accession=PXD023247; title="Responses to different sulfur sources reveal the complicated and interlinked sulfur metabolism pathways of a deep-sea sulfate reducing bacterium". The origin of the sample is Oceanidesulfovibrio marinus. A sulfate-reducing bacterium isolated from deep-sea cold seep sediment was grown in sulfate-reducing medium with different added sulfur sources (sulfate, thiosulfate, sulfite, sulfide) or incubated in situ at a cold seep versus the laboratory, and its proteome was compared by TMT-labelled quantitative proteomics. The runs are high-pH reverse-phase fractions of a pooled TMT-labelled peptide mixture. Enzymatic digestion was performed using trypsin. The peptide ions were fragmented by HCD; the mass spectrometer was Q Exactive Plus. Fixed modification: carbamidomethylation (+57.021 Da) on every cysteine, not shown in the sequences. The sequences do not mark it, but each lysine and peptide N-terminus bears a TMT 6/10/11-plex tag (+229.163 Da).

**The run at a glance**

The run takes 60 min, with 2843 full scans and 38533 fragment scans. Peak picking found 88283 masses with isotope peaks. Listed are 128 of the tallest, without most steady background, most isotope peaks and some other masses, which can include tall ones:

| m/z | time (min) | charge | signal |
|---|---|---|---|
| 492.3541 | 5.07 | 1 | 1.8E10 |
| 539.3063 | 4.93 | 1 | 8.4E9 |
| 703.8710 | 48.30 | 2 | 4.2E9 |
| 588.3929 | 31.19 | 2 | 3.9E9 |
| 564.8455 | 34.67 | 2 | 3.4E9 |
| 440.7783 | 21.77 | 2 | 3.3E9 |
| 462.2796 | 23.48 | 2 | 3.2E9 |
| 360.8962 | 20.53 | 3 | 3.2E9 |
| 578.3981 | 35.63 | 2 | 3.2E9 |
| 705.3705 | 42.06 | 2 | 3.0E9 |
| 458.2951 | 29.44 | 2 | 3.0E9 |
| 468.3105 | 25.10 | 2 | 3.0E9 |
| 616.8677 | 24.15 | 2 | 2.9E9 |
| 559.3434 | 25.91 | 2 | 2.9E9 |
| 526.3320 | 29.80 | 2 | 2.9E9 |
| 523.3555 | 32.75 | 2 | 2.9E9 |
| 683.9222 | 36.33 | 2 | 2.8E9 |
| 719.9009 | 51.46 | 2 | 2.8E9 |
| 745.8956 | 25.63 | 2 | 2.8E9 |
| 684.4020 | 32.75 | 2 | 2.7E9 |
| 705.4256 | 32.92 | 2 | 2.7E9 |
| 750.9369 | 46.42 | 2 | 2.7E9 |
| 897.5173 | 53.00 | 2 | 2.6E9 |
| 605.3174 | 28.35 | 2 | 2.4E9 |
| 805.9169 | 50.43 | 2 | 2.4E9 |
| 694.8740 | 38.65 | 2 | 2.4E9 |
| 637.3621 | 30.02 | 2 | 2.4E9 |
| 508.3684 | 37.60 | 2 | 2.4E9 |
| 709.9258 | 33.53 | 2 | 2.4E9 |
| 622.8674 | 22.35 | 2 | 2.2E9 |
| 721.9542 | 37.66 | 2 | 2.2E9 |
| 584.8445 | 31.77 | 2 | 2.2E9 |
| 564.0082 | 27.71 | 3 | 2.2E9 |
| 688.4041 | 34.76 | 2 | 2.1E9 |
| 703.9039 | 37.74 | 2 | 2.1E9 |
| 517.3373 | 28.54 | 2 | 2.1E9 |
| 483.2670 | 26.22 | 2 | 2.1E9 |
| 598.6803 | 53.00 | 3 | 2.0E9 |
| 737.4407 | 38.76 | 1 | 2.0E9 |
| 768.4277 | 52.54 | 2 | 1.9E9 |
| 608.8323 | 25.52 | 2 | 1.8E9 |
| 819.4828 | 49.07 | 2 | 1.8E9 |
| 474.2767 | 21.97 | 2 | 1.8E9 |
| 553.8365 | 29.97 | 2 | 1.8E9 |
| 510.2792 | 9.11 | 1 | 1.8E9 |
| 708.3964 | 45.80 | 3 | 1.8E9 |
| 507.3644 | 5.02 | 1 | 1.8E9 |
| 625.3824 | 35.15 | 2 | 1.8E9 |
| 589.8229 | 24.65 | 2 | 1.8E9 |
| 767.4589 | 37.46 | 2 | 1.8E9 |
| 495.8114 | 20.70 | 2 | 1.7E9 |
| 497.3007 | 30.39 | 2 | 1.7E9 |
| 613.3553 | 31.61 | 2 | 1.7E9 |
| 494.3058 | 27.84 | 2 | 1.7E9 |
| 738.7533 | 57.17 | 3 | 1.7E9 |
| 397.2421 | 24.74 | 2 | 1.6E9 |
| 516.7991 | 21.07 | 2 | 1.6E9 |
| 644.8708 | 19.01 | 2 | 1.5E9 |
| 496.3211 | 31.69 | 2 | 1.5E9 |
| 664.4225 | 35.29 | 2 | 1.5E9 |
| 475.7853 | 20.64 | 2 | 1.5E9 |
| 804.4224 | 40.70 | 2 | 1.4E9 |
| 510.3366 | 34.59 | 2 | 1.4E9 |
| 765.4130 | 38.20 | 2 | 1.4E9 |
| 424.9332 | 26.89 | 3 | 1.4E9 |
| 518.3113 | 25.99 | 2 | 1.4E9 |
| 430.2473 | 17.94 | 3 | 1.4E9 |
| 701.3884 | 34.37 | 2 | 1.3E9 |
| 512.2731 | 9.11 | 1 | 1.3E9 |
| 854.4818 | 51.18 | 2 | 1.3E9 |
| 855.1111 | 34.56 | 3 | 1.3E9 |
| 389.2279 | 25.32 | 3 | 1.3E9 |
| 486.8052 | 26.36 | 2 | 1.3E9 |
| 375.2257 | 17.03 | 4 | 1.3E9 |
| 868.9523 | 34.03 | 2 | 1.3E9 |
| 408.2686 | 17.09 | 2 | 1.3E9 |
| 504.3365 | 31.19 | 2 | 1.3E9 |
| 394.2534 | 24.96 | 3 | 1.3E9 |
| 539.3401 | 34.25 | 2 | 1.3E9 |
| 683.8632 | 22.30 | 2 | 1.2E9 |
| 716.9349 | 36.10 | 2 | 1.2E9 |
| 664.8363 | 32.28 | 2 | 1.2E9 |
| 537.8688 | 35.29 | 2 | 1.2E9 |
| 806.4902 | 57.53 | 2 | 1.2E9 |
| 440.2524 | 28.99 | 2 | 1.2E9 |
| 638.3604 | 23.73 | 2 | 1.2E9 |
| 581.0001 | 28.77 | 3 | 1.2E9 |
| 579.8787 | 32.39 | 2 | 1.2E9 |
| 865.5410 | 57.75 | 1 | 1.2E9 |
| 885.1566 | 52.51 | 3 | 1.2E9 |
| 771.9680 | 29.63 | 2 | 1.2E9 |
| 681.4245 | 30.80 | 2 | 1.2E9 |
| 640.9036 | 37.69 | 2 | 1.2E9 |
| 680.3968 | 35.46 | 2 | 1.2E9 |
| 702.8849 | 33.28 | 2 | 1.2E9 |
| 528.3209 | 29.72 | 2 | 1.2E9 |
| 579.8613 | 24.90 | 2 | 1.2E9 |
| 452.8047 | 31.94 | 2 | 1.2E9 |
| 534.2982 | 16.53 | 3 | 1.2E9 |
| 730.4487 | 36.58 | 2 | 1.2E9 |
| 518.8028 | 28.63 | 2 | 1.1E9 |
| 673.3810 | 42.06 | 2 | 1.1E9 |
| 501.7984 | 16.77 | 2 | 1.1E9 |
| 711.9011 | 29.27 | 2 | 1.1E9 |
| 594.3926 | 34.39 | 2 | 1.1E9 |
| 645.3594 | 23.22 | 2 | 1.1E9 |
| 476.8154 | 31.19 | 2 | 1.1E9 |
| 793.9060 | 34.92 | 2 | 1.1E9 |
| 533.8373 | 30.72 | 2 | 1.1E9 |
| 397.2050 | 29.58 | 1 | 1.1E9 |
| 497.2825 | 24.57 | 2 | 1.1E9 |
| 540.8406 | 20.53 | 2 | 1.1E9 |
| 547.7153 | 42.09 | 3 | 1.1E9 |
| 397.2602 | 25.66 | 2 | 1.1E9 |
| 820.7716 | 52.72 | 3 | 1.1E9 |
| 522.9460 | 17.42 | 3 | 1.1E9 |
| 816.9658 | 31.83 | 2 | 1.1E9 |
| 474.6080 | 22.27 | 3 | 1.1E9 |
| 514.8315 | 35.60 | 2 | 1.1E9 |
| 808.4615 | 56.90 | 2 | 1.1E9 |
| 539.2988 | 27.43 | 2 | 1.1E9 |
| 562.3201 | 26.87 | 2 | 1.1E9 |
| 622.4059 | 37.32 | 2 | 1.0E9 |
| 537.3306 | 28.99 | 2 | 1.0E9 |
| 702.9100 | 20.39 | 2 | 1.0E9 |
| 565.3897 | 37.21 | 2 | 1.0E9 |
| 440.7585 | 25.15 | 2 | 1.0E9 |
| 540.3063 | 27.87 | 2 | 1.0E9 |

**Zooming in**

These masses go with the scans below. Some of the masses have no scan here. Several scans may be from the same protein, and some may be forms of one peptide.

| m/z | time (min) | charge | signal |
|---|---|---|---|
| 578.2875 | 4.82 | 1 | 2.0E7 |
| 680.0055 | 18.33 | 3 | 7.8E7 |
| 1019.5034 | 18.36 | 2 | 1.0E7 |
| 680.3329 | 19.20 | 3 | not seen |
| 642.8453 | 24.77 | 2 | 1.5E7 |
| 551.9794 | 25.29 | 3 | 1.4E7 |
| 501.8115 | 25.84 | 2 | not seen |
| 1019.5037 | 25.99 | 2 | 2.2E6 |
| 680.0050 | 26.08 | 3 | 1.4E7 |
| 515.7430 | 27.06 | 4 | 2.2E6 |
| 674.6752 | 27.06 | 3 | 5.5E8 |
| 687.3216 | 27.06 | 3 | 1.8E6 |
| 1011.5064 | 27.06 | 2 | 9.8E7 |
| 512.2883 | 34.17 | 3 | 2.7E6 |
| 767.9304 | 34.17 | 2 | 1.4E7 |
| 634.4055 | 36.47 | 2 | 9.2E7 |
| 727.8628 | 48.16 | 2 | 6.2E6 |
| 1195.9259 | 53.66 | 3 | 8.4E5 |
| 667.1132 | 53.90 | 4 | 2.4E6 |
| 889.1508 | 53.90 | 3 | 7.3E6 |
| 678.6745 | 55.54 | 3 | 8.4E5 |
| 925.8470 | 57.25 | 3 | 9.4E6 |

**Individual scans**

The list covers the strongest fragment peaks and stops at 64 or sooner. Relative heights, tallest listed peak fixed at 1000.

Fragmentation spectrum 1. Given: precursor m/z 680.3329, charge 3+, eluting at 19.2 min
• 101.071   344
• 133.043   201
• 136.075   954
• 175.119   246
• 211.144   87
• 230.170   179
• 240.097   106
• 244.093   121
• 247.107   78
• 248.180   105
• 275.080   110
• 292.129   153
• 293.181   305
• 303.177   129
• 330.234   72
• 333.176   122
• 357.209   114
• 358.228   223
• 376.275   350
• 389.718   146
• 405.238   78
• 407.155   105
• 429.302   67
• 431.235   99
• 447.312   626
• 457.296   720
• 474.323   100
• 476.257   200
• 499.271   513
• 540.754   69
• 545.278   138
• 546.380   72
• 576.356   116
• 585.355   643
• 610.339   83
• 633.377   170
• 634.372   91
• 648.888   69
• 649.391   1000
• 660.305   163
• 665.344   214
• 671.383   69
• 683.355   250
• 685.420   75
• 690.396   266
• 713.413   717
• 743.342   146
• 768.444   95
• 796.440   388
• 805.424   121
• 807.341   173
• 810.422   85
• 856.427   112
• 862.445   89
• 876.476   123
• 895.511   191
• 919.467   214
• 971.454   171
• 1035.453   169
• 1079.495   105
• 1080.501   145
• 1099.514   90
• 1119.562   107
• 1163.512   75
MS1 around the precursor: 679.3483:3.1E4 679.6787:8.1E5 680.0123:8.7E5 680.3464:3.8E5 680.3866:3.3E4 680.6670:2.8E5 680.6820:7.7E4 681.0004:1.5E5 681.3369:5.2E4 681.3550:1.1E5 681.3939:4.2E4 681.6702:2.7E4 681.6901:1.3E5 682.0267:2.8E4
Fragment ions:
101.071 → Q immonium
136.075 → Y immonium
175.119 → y1
230.170 → whole tag
303.177 → y2
330.234 → a2
358.228 → b2
407.155 → internal YQD
429.302 → a3
431.235 → y3
457.296 → b3
545.278 → y4
585.355 → b4
660.305 → y5
685.420 → a5
713.413 → b5
743.342 → y6-CH4SO
807.341 → y6
856.427 → y7-CH4SO
876.476 → b6
971.454 → y8-CH4SO
1035.453 → y8
1099.514 → y9-CH4SO
1119.562 → b8
1163.512 → y9
Candidate: GAVQQYQDIM(ox)N(deam)NQQR, 95%

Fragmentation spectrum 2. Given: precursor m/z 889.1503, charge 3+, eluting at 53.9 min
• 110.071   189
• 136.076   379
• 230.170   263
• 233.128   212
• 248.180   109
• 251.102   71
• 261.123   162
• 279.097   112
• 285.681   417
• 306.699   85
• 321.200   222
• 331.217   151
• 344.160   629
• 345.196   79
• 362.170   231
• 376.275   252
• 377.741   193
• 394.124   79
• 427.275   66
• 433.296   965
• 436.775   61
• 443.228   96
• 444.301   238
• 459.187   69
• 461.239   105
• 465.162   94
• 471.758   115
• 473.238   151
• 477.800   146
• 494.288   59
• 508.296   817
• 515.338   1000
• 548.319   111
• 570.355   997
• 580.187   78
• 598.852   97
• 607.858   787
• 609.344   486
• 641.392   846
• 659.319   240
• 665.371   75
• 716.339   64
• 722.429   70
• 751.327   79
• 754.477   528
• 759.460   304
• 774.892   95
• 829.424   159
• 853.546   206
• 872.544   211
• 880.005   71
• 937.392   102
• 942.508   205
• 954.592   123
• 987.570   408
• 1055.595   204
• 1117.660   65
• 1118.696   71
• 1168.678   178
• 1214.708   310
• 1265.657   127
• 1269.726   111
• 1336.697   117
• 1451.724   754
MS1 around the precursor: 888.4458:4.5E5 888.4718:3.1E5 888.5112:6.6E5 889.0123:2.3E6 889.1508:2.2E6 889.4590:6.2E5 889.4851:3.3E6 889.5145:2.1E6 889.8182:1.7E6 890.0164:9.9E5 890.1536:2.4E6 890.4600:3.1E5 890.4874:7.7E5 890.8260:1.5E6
Fragment ions:
110.071 → H immonium
136.076 → Y immonium
230.170 → whole tag
233.128 → internal PY-CO
251.102 → internal DY-CO
261.123 → internal PY
279.097 → internal DY
285.681 → y3^2
321.200 → y4^2
331.217 → b1
344.160 → internal PYT-H2O
362.170 → internal PYT
376.275 → y1
377.741 → y5^2
394.124 → internal DYD
427.275 → y6^2
433.296 → y2
444.301 → b2
461.239 → internal PYTV
465.162 → internal DYDA
473.238 → internal PFLD
477.800 → y7^2
515.338 → b3
570.355 → y3
598.852 → y9-H2O^2
607.858 → y9^2
641.392 → y4
665.371 → y10^2
751.327 → internal PFLDYD
754.477 → y5
759.460 → b5
853.546 → y6
872.544 → b6
954.592 → y7
987.570 → b7
1117.660 → y8
1214.708 → y9
1265.657 → b9
1336.697 → b10
1451.724 → b11
Candidate: TLAPFLDYDADPYTVIAHGK, 99%

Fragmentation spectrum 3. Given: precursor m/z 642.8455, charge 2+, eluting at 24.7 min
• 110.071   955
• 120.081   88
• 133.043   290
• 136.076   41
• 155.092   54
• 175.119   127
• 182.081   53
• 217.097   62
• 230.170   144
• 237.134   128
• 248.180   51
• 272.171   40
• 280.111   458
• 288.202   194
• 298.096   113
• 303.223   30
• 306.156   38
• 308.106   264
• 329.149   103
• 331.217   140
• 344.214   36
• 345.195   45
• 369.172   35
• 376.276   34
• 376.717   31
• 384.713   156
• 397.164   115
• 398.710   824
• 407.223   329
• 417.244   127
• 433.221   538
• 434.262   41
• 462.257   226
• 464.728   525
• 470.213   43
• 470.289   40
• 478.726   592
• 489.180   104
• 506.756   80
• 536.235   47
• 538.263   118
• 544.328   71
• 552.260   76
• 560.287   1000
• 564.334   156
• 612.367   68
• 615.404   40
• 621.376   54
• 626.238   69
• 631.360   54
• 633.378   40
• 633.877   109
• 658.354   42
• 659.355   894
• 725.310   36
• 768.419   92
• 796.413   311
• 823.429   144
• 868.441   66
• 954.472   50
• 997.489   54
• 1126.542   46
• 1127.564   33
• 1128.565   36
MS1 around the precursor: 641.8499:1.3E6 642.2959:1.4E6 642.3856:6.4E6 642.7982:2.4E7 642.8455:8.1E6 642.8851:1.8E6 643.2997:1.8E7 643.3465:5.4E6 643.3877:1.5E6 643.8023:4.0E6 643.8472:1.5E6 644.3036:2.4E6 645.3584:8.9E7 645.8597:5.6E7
Fragment ions:
175.119 → y1
230.170 → whole tag
288.202 → y2
303.223 → a1
306.156 → y5-H2O^2
331.217 → b1
417.244 → y3
434.262 → a2
462.257 → b2
823.429 → y7
868.441 → b6
954.472 → y8
997.489 → b7
Candidate: TMPPPDELR, 90%

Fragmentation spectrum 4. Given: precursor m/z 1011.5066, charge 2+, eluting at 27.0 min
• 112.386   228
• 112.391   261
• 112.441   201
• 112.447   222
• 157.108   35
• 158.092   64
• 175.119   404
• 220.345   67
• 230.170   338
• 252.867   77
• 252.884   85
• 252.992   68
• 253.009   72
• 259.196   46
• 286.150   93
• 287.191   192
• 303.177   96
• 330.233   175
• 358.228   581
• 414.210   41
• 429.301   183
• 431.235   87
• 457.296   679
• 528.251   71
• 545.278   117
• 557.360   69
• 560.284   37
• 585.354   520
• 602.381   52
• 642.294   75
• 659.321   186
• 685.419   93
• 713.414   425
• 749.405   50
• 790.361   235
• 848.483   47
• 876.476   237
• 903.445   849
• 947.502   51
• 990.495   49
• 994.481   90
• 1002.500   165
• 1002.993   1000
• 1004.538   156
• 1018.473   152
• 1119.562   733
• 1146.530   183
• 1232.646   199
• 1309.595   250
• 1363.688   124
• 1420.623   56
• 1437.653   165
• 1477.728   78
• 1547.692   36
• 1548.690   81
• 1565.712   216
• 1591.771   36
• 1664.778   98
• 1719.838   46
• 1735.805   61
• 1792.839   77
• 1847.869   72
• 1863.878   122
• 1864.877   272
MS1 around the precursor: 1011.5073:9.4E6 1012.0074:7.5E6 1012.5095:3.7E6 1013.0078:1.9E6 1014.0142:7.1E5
Against scan 1, the neutral mass is about 16.98 Da lighter. The peaks in common include that scan's b4, b5, b6, b8, y1, y2, y3 and y4. Moved by the same mass: scan 1's y6 to 790.361, y8 to 1018.473, y9 to 1146.530.
Fragment ions:
157.108 → y1-H2O
158.092 → y1-NH3
175.119 → y1
230.170 → whole tag
259.196 → a1
286.150 → y2-NH3
287.191 → b1
303.177 → y2
330.233 → a2
358.228 → b2
414.210 → y3-NH3
429.301 → a3
431.235 → y3
457.296 → b3
528.251 → y4-NH3
545.278 → y4
557.360 → a4
585.354 → b4
642.294 → y5-NH3
659.321 → y5
685.419 → a5
713.414 → b5
790.361 → y6
848.483 → a6
876.476 → b6
903.445 → y7
1002.500 → prec-H2O^2
1002.993 → prec-NH3^2
1004.538 → b7
1018.473 → y8
1119.562 → b8
1146.530 → y9
1232.646 → b9
1309.595 → y10
1363.688 → b10
1420.623 → y11-NH3
1437.653 → y11
1477.728 → b11
1547.692 → y12-H2O
1548.690 → y12-NH3
1565.712 → y12
1591.771 → b12
1664.778 → y13
1719.838 → b13
1735.805 → y14
Candidate: GAVQQYQDIMNNQQR, 99%

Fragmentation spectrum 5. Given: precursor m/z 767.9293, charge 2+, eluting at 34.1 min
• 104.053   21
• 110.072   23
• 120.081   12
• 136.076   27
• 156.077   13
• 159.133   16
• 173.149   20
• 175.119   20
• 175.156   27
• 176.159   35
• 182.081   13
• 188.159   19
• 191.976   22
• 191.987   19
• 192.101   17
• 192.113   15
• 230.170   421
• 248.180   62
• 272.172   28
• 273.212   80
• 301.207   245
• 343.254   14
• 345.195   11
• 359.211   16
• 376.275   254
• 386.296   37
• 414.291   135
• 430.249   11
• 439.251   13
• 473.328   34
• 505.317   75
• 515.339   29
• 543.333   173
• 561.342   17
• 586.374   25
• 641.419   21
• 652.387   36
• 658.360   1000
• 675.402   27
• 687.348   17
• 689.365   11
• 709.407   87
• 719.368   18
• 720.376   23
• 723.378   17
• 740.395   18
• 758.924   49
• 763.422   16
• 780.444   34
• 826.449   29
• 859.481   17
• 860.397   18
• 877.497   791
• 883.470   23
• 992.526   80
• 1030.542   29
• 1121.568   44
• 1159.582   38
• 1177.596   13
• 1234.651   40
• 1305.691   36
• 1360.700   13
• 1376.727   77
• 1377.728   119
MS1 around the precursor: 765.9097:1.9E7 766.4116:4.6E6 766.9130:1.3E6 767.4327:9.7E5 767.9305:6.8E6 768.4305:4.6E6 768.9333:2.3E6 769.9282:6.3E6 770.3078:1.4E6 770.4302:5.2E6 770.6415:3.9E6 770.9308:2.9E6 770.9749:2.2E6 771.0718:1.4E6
Fragment ions:
120.081 → F immonium
230.170 → whole tag
273.212 → a1
301.207 → b1
376.275 → y1
386.296 → a2
414.291 → b2
430.249 → y6-H2O^2
439.251 → y6^2
505.317 → y2
515.339 → a3
543.333 → b3
652.387 → y3
658.360 → b4
709.407 → y4
758.924 → prec-H2O^2
763.422 → y5-NH3
780.444 → y5
826.449 → b6
859.481 → y6-H2O
877.497 → y6
883.470 → b7
992.526 → y7
1030.542 → b8
1121.568 → y8
1159.582 → b9
1234.651 → y9
Candidate: ALEDPAGFEK, 99%

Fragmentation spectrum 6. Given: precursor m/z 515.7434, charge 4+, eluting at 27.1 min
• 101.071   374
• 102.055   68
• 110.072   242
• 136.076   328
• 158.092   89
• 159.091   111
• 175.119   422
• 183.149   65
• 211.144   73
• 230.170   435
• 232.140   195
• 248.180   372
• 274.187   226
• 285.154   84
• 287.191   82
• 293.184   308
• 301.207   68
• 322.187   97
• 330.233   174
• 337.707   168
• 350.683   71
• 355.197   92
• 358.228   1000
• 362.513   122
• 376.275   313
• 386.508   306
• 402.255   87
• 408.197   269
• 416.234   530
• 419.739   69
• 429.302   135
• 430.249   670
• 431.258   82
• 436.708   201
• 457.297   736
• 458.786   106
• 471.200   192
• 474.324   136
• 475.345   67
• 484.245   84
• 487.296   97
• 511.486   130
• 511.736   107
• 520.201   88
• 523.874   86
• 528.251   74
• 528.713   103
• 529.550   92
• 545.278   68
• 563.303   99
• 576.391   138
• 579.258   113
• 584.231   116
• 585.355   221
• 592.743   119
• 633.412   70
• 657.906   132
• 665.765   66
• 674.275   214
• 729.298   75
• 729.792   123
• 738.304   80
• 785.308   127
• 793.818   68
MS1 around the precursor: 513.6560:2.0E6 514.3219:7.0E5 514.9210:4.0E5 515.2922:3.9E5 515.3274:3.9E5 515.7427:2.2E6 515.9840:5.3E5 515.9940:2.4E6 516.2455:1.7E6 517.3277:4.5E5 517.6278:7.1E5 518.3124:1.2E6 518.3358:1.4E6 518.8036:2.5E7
Relative to scan 4, the neutral mass is about 37.95 Da heavier. Recurring here: that scan's b1, b2, b3, b4, y1 and y4.
Fragment ions:
101.071 → Q immonium
136.076 → Y immonium
158.092 → y1-NH3
175.119 → y1
230.170 → whole tag
287.191 → b1
330.233 → a2
358.228 → b2
429.302 → a3
457.297 → b3
511.486 → prec-NH3^4
511.736 → prec-NH3^4 isotope
520.201 → y8-NH3^2
528.251 → y4-NH3
528.713 → y8^2
545.278 → y4
584.231 → y9-NH3^2
585.355 → b4
592.743 → y9^2
665.765 → y10-NH3^2
674.275 → y10^2
729.298 → y11-H2O^2
729.792 → y11-NH3^2
738.304 → y11^2
793.818 → y12-NH3^2
Candidate: GAVQQYQDIMNNQQR plus a calcium ion in place of two protons (+37.947 Da), site not determined, 90%

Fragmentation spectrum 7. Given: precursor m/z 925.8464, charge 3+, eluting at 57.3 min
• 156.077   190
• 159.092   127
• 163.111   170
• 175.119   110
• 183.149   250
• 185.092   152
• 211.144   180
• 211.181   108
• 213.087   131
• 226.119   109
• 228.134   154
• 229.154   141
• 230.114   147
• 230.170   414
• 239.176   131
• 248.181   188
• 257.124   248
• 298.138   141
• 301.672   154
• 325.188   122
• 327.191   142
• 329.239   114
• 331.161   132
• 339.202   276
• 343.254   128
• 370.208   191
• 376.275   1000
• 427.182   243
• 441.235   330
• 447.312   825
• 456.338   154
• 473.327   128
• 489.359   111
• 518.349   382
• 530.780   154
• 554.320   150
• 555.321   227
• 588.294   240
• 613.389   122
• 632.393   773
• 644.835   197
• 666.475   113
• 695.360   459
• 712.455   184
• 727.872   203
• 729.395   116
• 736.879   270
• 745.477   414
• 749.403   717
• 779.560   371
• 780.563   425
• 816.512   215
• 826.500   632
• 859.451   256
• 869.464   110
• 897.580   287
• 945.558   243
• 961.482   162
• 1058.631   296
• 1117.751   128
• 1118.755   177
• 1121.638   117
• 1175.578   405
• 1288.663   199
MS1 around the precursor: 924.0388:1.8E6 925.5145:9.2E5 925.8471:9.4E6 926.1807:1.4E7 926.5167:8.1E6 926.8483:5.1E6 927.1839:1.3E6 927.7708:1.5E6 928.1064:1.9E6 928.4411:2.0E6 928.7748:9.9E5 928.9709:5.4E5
Fragment ions:
230.170 → whole tag
257.124 → internal NAA
331.161 → internal TTQ
370.208 → internal ALNA
376.275 → y1
427.182 → internal DPDV
447.312 → y2
518.349 → y3
632.393 → y4
745.477 → y5
749.403 → b5
816.512 → y6
945.558 → y7
961.482 → b7
1058.631 → y8
1175.578 → b9
1288.663 → b10
Candidate: AVSFDPDVDITTQVIEALNAAK, 98%

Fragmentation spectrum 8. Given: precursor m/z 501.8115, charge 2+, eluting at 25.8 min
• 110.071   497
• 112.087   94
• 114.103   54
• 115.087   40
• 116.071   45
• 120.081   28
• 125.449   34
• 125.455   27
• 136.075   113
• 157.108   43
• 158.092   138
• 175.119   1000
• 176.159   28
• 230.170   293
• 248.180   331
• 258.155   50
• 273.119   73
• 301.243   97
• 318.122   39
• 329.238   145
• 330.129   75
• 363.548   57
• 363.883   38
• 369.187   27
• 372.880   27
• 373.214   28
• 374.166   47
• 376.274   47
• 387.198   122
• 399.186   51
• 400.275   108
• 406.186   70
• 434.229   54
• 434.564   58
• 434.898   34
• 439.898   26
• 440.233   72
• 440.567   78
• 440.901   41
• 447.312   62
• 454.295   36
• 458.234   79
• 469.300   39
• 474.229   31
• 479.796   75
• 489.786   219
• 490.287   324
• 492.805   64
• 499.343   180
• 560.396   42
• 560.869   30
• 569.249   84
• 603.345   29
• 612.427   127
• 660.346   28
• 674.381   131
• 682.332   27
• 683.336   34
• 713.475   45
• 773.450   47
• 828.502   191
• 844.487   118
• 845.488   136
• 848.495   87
Fragment ions:
112.087 → R-NH3 immonium
157.108 → y1-H2O
158.092 → y1-NH3
175.119 → y1
230.170 → whole tag
273.119 → y2-NH3
301.243 → a1
329.238 → b1
374.166 → y3-NH3
400.275 → b2
492.805 → prec-H2O^2
499.343 → b3
603.345 → y5
612.427 → b4
674.381 → y6
713.475 → b5
828.502 → b6
Candidate: VAVLTDR, 99%

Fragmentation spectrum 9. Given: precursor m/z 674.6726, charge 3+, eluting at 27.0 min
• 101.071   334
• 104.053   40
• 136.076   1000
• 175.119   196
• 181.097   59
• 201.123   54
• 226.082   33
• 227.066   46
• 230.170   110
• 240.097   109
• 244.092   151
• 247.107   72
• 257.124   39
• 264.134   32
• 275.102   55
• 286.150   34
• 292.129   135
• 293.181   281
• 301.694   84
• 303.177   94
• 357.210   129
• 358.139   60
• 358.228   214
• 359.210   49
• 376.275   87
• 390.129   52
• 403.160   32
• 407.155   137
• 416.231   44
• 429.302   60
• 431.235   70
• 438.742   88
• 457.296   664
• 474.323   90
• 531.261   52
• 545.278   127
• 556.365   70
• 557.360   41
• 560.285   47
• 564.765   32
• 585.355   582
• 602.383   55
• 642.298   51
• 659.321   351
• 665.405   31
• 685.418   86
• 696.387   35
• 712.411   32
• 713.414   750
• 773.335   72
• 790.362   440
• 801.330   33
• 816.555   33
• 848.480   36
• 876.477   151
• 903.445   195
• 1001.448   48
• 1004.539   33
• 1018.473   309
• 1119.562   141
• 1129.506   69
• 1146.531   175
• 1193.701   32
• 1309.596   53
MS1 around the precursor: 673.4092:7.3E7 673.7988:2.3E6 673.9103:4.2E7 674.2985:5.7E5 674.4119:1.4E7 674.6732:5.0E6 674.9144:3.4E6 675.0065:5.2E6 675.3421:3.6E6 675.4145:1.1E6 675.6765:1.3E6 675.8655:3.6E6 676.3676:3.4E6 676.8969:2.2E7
Same neutral mass as scan 4, in a different charge state and at about the same time. Recurring here: scan 4's y3, y4, y5, y6, y7, y8, y9 and y10.
Fragment ions:
101.071 → Q immonium
104.053 → M immonium
136.076 → Y immonium
175.119 → y1
230.170 → whole tag
244.092 → internal QD
257.124 → internal QQ
264.134 → internal QY-CO
286.150 → y2-NH3
292.129 → internal QY
303.177 → y2
358.228 → b2
407.155 → internal YQD
429.302 → a3
431.235 → y3
457.296 → b3
545.278 → y4
557.360 → a4
564.765 → y9-H2O^2
585.355 → b4
642.298 → y5-NH3
659.321 → y5
685.418 → a5
696.387 → b5-NH3
713.414 → b5
773.335 → y6-NH3
790.362 → y6
848.480 → a6
876.477 → b6
903.445 → y7
1001.448 → y8-NH3
1004.539 → b7
1018.473 → y8
1119.562 → b8
1129.506 → y9-NH3
1146.531 → y9
1309.596 → y10
Candidate: GAVQQYQDIMNNQQR, 99%

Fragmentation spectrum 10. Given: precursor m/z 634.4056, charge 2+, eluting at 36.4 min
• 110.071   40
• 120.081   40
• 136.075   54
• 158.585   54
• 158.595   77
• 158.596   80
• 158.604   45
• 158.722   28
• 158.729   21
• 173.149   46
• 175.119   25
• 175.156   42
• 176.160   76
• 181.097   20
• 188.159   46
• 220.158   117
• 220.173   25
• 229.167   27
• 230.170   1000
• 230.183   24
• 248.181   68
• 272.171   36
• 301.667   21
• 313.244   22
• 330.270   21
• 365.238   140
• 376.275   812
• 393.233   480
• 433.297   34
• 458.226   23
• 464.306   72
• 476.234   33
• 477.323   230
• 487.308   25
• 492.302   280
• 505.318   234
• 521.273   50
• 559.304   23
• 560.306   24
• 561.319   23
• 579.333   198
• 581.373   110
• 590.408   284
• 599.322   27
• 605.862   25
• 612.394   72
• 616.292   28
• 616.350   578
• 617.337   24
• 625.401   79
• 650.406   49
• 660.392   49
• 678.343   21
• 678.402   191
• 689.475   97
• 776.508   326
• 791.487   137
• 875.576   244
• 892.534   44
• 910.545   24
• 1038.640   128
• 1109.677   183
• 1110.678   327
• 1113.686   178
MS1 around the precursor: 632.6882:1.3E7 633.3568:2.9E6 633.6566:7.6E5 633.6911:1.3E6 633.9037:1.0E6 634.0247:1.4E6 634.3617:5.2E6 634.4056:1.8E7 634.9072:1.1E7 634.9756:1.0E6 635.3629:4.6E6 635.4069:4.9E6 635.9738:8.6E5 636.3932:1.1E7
Fragment ions:
136.075 → Y immonium
230.170 → whole tag
365.238 → a1
376.275 → y1
393.233 → b1
464.306 → a2
477.323 → y2
492.302 → b2
561.319 → b3-H2O
579.333 → b3
590.408 → y3
625.401 → prec-H2O^2
650.406 → a4
660.392 → b4-H2O
678.402 → b4
689.475 → y4
776.508 → y5
791.487 → b5
875.576 → y6
892.534 → b6
Candidate: YVSVLTK, 99%

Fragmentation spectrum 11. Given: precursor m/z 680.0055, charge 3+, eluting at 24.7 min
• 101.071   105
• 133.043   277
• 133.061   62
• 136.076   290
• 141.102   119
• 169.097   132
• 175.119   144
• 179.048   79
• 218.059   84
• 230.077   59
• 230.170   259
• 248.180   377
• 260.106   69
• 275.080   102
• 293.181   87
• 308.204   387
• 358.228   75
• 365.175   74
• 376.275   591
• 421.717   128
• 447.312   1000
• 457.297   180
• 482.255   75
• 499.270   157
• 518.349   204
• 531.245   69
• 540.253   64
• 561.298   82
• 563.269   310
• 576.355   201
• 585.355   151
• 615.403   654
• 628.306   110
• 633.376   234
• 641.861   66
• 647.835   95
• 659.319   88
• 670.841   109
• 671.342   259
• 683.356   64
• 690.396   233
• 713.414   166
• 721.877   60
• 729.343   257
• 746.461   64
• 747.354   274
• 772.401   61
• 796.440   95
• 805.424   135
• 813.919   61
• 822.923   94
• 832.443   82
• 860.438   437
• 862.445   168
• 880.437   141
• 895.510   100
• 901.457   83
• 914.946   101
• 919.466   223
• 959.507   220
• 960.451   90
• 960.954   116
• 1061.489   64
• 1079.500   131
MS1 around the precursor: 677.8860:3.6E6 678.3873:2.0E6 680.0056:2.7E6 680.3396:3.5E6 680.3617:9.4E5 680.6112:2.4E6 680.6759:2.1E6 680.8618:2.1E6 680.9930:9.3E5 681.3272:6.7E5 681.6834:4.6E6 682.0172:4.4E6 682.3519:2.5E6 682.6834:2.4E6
Fragment ions:
133.043 → C(cam) immonium
230.170 → whole tag
275.080 → internal CGG
376.275 → y1
447.312 → y2
499.270 → b3-CH4SO
531.245 → y9-NH3^2
563.269 → b3
576.355 → y3
633.376 → y4
683.356 → b5-CH4SO
690.396 → y5
729.343 → b5-H2O
747.354 → b5
796.440 → b6-CH4SO
832.443 → a6
860.438 → b6
895.510 → b7-CH4SO
901.457 → y8-NH3
959.507 → b7
1061.489 → y9-NH3
Candidate: M(ox)ADPSIVCGGNGGEAK picked at isotope +1, 90%

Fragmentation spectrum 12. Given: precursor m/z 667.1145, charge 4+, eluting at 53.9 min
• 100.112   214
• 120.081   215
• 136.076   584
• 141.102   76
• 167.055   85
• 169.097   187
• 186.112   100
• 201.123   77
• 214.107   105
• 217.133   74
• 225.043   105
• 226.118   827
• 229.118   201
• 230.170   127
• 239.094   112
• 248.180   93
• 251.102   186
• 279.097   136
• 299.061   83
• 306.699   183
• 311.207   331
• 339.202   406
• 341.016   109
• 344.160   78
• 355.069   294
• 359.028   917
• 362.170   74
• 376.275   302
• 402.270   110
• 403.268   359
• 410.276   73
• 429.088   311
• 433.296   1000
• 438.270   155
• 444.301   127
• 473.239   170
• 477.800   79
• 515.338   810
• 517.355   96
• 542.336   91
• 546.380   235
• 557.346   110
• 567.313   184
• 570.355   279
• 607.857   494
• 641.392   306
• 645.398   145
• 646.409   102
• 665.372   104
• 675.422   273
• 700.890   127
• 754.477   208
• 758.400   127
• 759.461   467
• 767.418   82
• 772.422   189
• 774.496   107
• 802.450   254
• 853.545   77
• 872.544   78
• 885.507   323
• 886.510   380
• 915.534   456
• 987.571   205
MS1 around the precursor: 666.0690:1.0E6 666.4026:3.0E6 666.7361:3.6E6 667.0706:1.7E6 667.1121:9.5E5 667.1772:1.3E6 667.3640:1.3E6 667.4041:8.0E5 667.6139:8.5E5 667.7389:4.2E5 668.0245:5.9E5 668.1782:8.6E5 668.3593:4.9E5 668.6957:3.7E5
The same neutral mass as scan 2, in a different charge state and at about the same time. Shared peaks include that scan's y2, y3, y4, y5, y6, y7^2, y9^2 and y10^2.
Fragment ions:
120.081 → F immonium
136.076 → Y immonium
230.170 → whole tag
344.160 → internal PYT-H2O
362.170 → internal PYT
376.275 → y1
433.296 → y2
444.301 → b2
473.239 → internal PFLD
477.800 → y7^2
515.338 → b3
570.355 → y3
607.857 → y9^2
641.392 → y4
665.372 → y10^2
700.890 → y11^2
754.477 → y5
758.400 → y12^2
759.461 → b5
853.545 → y6
872.544 → b6
987.571 → b7
Candidate: TLAPFLDYDADPYTVIAHGK, 99%

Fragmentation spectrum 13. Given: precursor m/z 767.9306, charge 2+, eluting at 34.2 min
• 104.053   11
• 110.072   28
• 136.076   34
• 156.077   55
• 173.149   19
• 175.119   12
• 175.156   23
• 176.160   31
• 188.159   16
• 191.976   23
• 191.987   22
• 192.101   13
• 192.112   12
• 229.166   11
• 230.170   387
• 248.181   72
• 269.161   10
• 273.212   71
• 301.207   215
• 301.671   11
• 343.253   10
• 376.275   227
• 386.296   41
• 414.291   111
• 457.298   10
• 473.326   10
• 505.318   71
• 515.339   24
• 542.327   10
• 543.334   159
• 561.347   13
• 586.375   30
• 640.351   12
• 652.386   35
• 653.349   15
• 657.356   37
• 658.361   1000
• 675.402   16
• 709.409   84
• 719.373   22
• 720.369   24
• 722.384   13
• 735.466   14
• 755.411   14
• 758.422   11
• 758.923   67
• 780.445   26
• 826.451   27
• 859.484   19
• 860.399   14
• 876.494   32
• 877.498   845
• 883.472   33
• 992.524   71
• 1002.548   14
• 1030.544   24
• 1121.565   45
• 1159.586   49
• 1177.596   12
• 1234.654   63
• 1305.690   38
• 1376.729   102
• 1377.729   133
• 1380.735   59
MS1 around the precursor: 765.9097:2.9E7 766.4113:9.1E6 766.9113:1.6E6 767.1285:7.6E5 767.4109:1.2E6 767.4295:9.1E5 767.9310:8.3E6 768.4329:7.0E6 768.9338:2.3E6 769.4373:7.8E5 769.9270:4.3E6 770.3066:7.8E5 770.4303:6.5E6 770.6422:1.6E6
Same precursor as scan 5 and at about the same time. The peaks in common include scan 5's y2, y3, y4, y5, y6, y7, y8 and y9.
Fragment ions:
230.170 → whole tag
273.212 → a1
301.207 → b1
376.275 → y1
386.296 → a2
414.291 → b2
505.318 → y2
515.339 → a3
543.334 → b3
640.351 → b4-H2O
652.386 → y3
658.361 → b4
709.409 → y4
755.411 → b5
758.923 → prec-H2O^2
780.445 → y5
826.451 → b6
859.484 → y6-H2O
877.498 → y6
883.472 → b7
992.524 → y7
1002.548 → a8
1030.544 → b8
1121.565 → y8
1159.586 → b9
1234.654 → y9
Candidate: ALEDPAGFEK, 99%

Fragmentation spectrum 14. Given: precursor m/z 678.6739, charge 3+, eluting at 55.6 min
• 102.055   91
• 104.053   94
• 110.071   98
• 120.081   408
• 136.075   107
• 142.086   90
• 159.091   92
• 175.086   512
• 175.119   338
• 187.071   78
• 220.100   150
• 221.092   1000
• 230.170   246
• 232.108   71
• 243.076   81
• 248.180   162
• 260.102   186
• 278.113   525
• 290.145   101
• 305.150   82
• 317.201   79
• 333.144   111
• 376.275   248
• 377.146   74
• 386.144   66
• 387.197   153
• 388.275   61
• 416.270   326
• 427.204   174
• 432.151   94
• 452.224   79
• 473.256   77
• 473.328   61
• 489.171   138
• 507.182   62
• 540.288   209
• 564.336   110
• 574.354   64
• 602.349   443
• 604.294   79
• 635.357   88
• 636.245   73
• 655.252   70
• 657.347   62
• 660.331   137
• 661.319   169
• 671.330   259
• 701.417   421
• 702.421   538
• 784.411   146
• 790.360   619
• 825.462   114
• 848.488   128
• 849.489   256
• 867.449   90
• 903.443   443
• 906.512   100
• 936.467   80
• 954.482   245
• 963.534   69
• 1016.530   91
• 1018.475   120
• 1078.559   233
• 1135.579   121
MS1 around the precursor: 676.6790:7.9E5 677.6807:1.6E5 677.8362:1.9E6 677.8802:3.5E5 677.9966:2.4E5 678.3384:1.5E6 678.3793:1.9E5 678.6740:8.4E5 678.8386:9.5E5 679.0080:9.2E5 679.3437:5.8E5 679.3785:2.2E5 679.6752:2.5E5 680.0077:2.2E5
Fragment ions:
102.055 → E immonium
104.053 → M immonium
110.071 → H immonium
175.119 → y1
230.170 → whole tag
290.145 → y2
427.204 → y3
432.151 → internal NMGE
473.256 → b2
540.288 → y4
604.294 → b3
661.319 → b4
671.330 → y5
784.411 → y6
790.360 → b5
867.449 → y7-CH4SO
903.443 → b6
954.482 → y8-CH4SO
1016.530 → b7
1018.475 → y8
Candidate: ENMGELLSM(ox)LMLHDR, 99%

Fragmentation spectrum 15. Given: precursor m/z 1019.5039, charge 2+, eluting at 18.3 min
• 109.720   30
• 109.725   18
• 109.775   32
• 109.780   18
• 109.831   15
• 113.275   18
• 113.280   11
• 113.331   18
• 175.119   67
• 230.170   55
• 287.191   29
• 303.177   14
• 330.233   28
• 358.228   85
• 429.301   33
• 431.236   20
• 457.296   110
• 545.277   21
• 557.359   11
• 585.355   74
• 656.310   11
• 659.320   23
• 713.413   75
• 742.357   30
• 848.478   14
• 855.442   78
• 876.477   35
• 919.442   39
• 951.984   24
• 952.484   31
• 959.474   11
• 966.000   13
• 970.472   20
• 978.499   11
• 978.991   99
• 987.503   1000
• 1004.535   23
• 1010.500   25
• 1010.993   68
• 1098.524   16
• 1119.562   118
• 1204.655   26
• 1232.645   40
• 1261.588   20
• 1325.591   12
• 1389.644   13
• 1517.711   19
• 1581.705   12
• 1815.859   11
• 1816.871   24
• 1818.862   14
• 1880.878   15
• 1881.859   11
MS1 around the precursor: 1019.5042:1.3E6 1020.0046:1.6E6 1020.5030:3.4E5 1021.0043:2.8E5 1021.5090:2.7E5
Against scan 1, the neutral mass is about 0.98 Da lighter. The peaks in common include that scan's b4, b5, b6, b8, y1, y2, y3 and y4. Moved by the same mass: scan 1's y5 to 659.320.
Fragment ions:
175.119 → y1
230.170 → whole tag
287.191 → b1
303.177 → y2
330.233 → a2
358.228 → b2
429.301 → a3
431.236 → y3
457.296 → b3
545.277 → y4
557.359 → a4
585.355 → b4
659.320 → y5
713.413 → b5
742.357 → y6-CH4SO
848.478 → a6
855.442 → y7-CH4SO
876.477 → b6
919.442 → y7
970.472 → y8-CH4SO
987.503 → b7-NH3
1004.535 → b7
1010.500 → prec-H2O^2
1010.993 → prec-NH3^2
1098.524 → y9-CH4SO
1119.562 → b8
1204.655 → a9
1232.645 → b9
1261.588 → y10-CH4SO
1325.591 → y10
1389.644 → y11-CH4SO
1517.711 → y12-CH4SO
1581.705 → y12
Candidate: GAVQQYQDIM(ox)NNQQR, 99%

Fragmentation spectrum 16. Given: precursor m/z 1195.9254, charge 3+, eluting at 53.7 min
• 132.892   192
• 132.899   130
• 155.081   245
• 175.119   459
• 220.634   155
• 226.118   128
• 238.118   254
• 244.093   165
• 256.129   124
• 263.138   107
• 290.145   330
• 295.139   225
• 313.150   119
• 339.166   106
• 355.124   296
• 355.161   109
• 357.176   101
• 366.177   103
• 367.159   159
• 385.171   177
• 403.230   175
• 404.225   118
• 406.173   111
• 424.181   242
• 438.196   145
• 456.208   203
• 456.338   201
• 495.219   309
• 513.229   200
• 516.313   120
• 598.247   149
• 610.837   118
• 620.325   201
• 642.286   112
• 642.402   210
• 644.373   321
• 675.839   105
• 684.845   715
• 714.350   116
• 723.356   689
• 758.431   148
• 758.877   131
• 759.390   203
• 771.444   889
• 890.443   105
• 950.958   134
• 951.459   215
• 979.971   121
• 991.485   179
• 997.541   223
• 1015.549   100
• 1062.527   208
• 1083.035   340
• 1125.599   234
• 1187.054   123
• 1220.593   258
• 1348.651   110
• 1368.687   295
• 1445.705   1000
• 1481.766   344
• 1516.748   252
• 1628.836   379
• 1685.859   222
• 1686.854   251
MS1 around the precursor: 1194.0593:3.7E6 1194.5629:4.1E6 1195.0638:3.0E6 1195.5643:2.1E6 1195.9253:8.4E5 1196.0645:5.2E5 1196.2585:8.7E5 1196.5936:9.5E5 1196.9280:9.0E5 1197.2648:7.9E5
Fragment ions:
155.081 → internal GP
175.119 → y1
226.118 → internal APG
238.118 → internal PGT-H2O
244.093 → internal NE
256.129 → internal PGT
290.145 → y2
313.150 → internal GPGT
339.166 → internal NEL-H2O
355.161 → internal PEQ
357.176 → internal NEL
385.171 → internal PGTE
403.230 → y3
456.208 → internal PGTEA
456.338 → b2
516.313 → y4
598.247 → internal PEQNE
642.402 → b4
644.373 → y5
714.350 → y14-H2O^2
723.356 → y14^2
758.877 → y15^2
771.444 → b5
890.443 → y7
950.958 → y19^2
951.459 → y19^2 isotope
991.485 → y8
997.541 → b7
1062.527 → y9
1125.599 → b8
1220.593 → y11
1348.651 → y13
1368.687 → b10
1445.705 → y14
1481.766 → b11
1516.748 → y15
1628.836 → b12
1685.859 → b13
1686.854 → b13 isotope
Candidate: LLGEEPEQNELFGPGTEAPGAGTATMDQLIDR, 99%

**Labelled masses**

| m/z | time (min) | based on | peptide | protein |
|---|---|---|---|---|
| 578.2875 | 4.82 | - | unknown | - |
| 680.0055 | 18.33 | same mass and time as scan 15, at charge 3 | GAVQQYQDIM(ox)NNQQR | OmpH family outer membrane protein (A0ABX6NF63) |
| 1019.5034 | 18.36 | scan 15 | GAVQQYQDIM(ox)NNQQR | OmpH family outer membrane protein (A0ABX6NF63) |
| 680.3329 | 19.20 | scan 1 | GAVQQYQDIM(ox)N(deam)NQQR | OmpH family outer membrane protein (A0ABX6NF63) |
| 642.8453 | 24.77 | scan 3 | TMPPPDELR | cbiE |
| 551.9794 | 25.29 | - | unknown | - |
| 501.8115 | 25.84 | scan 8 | VAVLTDR | cbiE |
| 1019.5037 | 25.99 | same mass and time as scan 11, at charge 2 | M(ox)ADPSIVCGGNGGEAK picked at isotope +1 | nifJ |
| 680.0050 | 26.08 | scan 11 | M(ox)ADPSIVCGGNGGEAK picked at isotope +1 | nifJ |
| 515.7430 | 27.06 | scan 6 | GAVQQYQDIMNNQQR, carrying a calcium ion in place of two protons (+37.947 Da) at an undetermined site | OmpH family outer membrane protein (A0ABX6NF63) |
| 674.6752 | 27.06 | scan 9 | GAVQQYQDIMNNQQR | OmpH family outer membrane protein (A0ABX6NF63) |
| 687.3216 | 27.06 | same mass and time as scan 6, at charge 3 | GAVQQYQDIMNNQQR + a calcium ion in place of two protons (+37.947 Da) (site open) | OmpH family outer membrane protein (A0ABX6NF63) |
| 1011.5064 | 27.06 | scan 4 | GAVQQYQDIMNNQQR | OmpH family outer membrane protein (A0ABX6NF63) |
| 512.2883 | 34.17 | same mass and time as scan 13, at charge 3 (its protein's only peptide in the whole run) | ALEDPAGFEK | hisA (rests on one peptide) |
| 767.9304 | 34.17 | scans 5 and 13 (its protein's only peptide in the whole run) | ALEDPAGFEK | hisA (rests on one peptide) |
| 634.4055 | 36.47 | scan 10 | YVSVLTK | OmpH family outer membrane protein (A0ABX6NF63) |
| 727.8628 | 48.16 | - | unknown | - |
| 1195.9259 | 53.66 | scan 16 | LLGEEPEQNELFGPGTEAPGAGTATMDQLIDR | UPF0182 protein E8L03_18500 (A0ABX6NJG3) |
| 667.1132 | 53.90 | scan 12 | TLAPFLDYDADPYTVIAHGK | UPF0182 protein E8L03_18500 (A0ABX6NJG3) |
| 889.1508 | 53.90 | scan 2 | TLAPFLDYDADPYTVIAHGK | UPF0182 protein E8L03_18500 (A0ABX6NJG3) |
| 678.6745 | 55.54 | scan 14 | ENMGELLSM(ox)LMLHDR | cbiE |
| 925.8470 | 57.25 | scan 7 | AVSFDPDVDITTQVIEALNAAK | OmpH family outer membrane protein (A0ABX6NF63) |

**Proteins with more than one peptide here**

- Scans 1, 4, 6, 7, 9, 10 and 15: 3 peptides of OmpH family outer membrane protein (E8L03_09855, A0ABX6NF63). These scans cover residues 148-162, 172-178 and 194-215 of its 282 residues.
- Scans 2, 12 and 16: 2 peptides of UPF0182 protein E8L03_18500 (E8L03_18500, A0ABX6NJG3). These scans cover residues 619-638 and 932-963 of its 1039 residues.
- Scans 3, 8 and 14: 3 peptides of Bifunctional cobalt-precorrin-7 (C(5))-methyltransferase/cobalt-precorrin-6B (C(15))-methyltransferase (cbiE, A0A6P1ZIG4). These scans cover residues 165-186 and 251-259 of its 447 residues.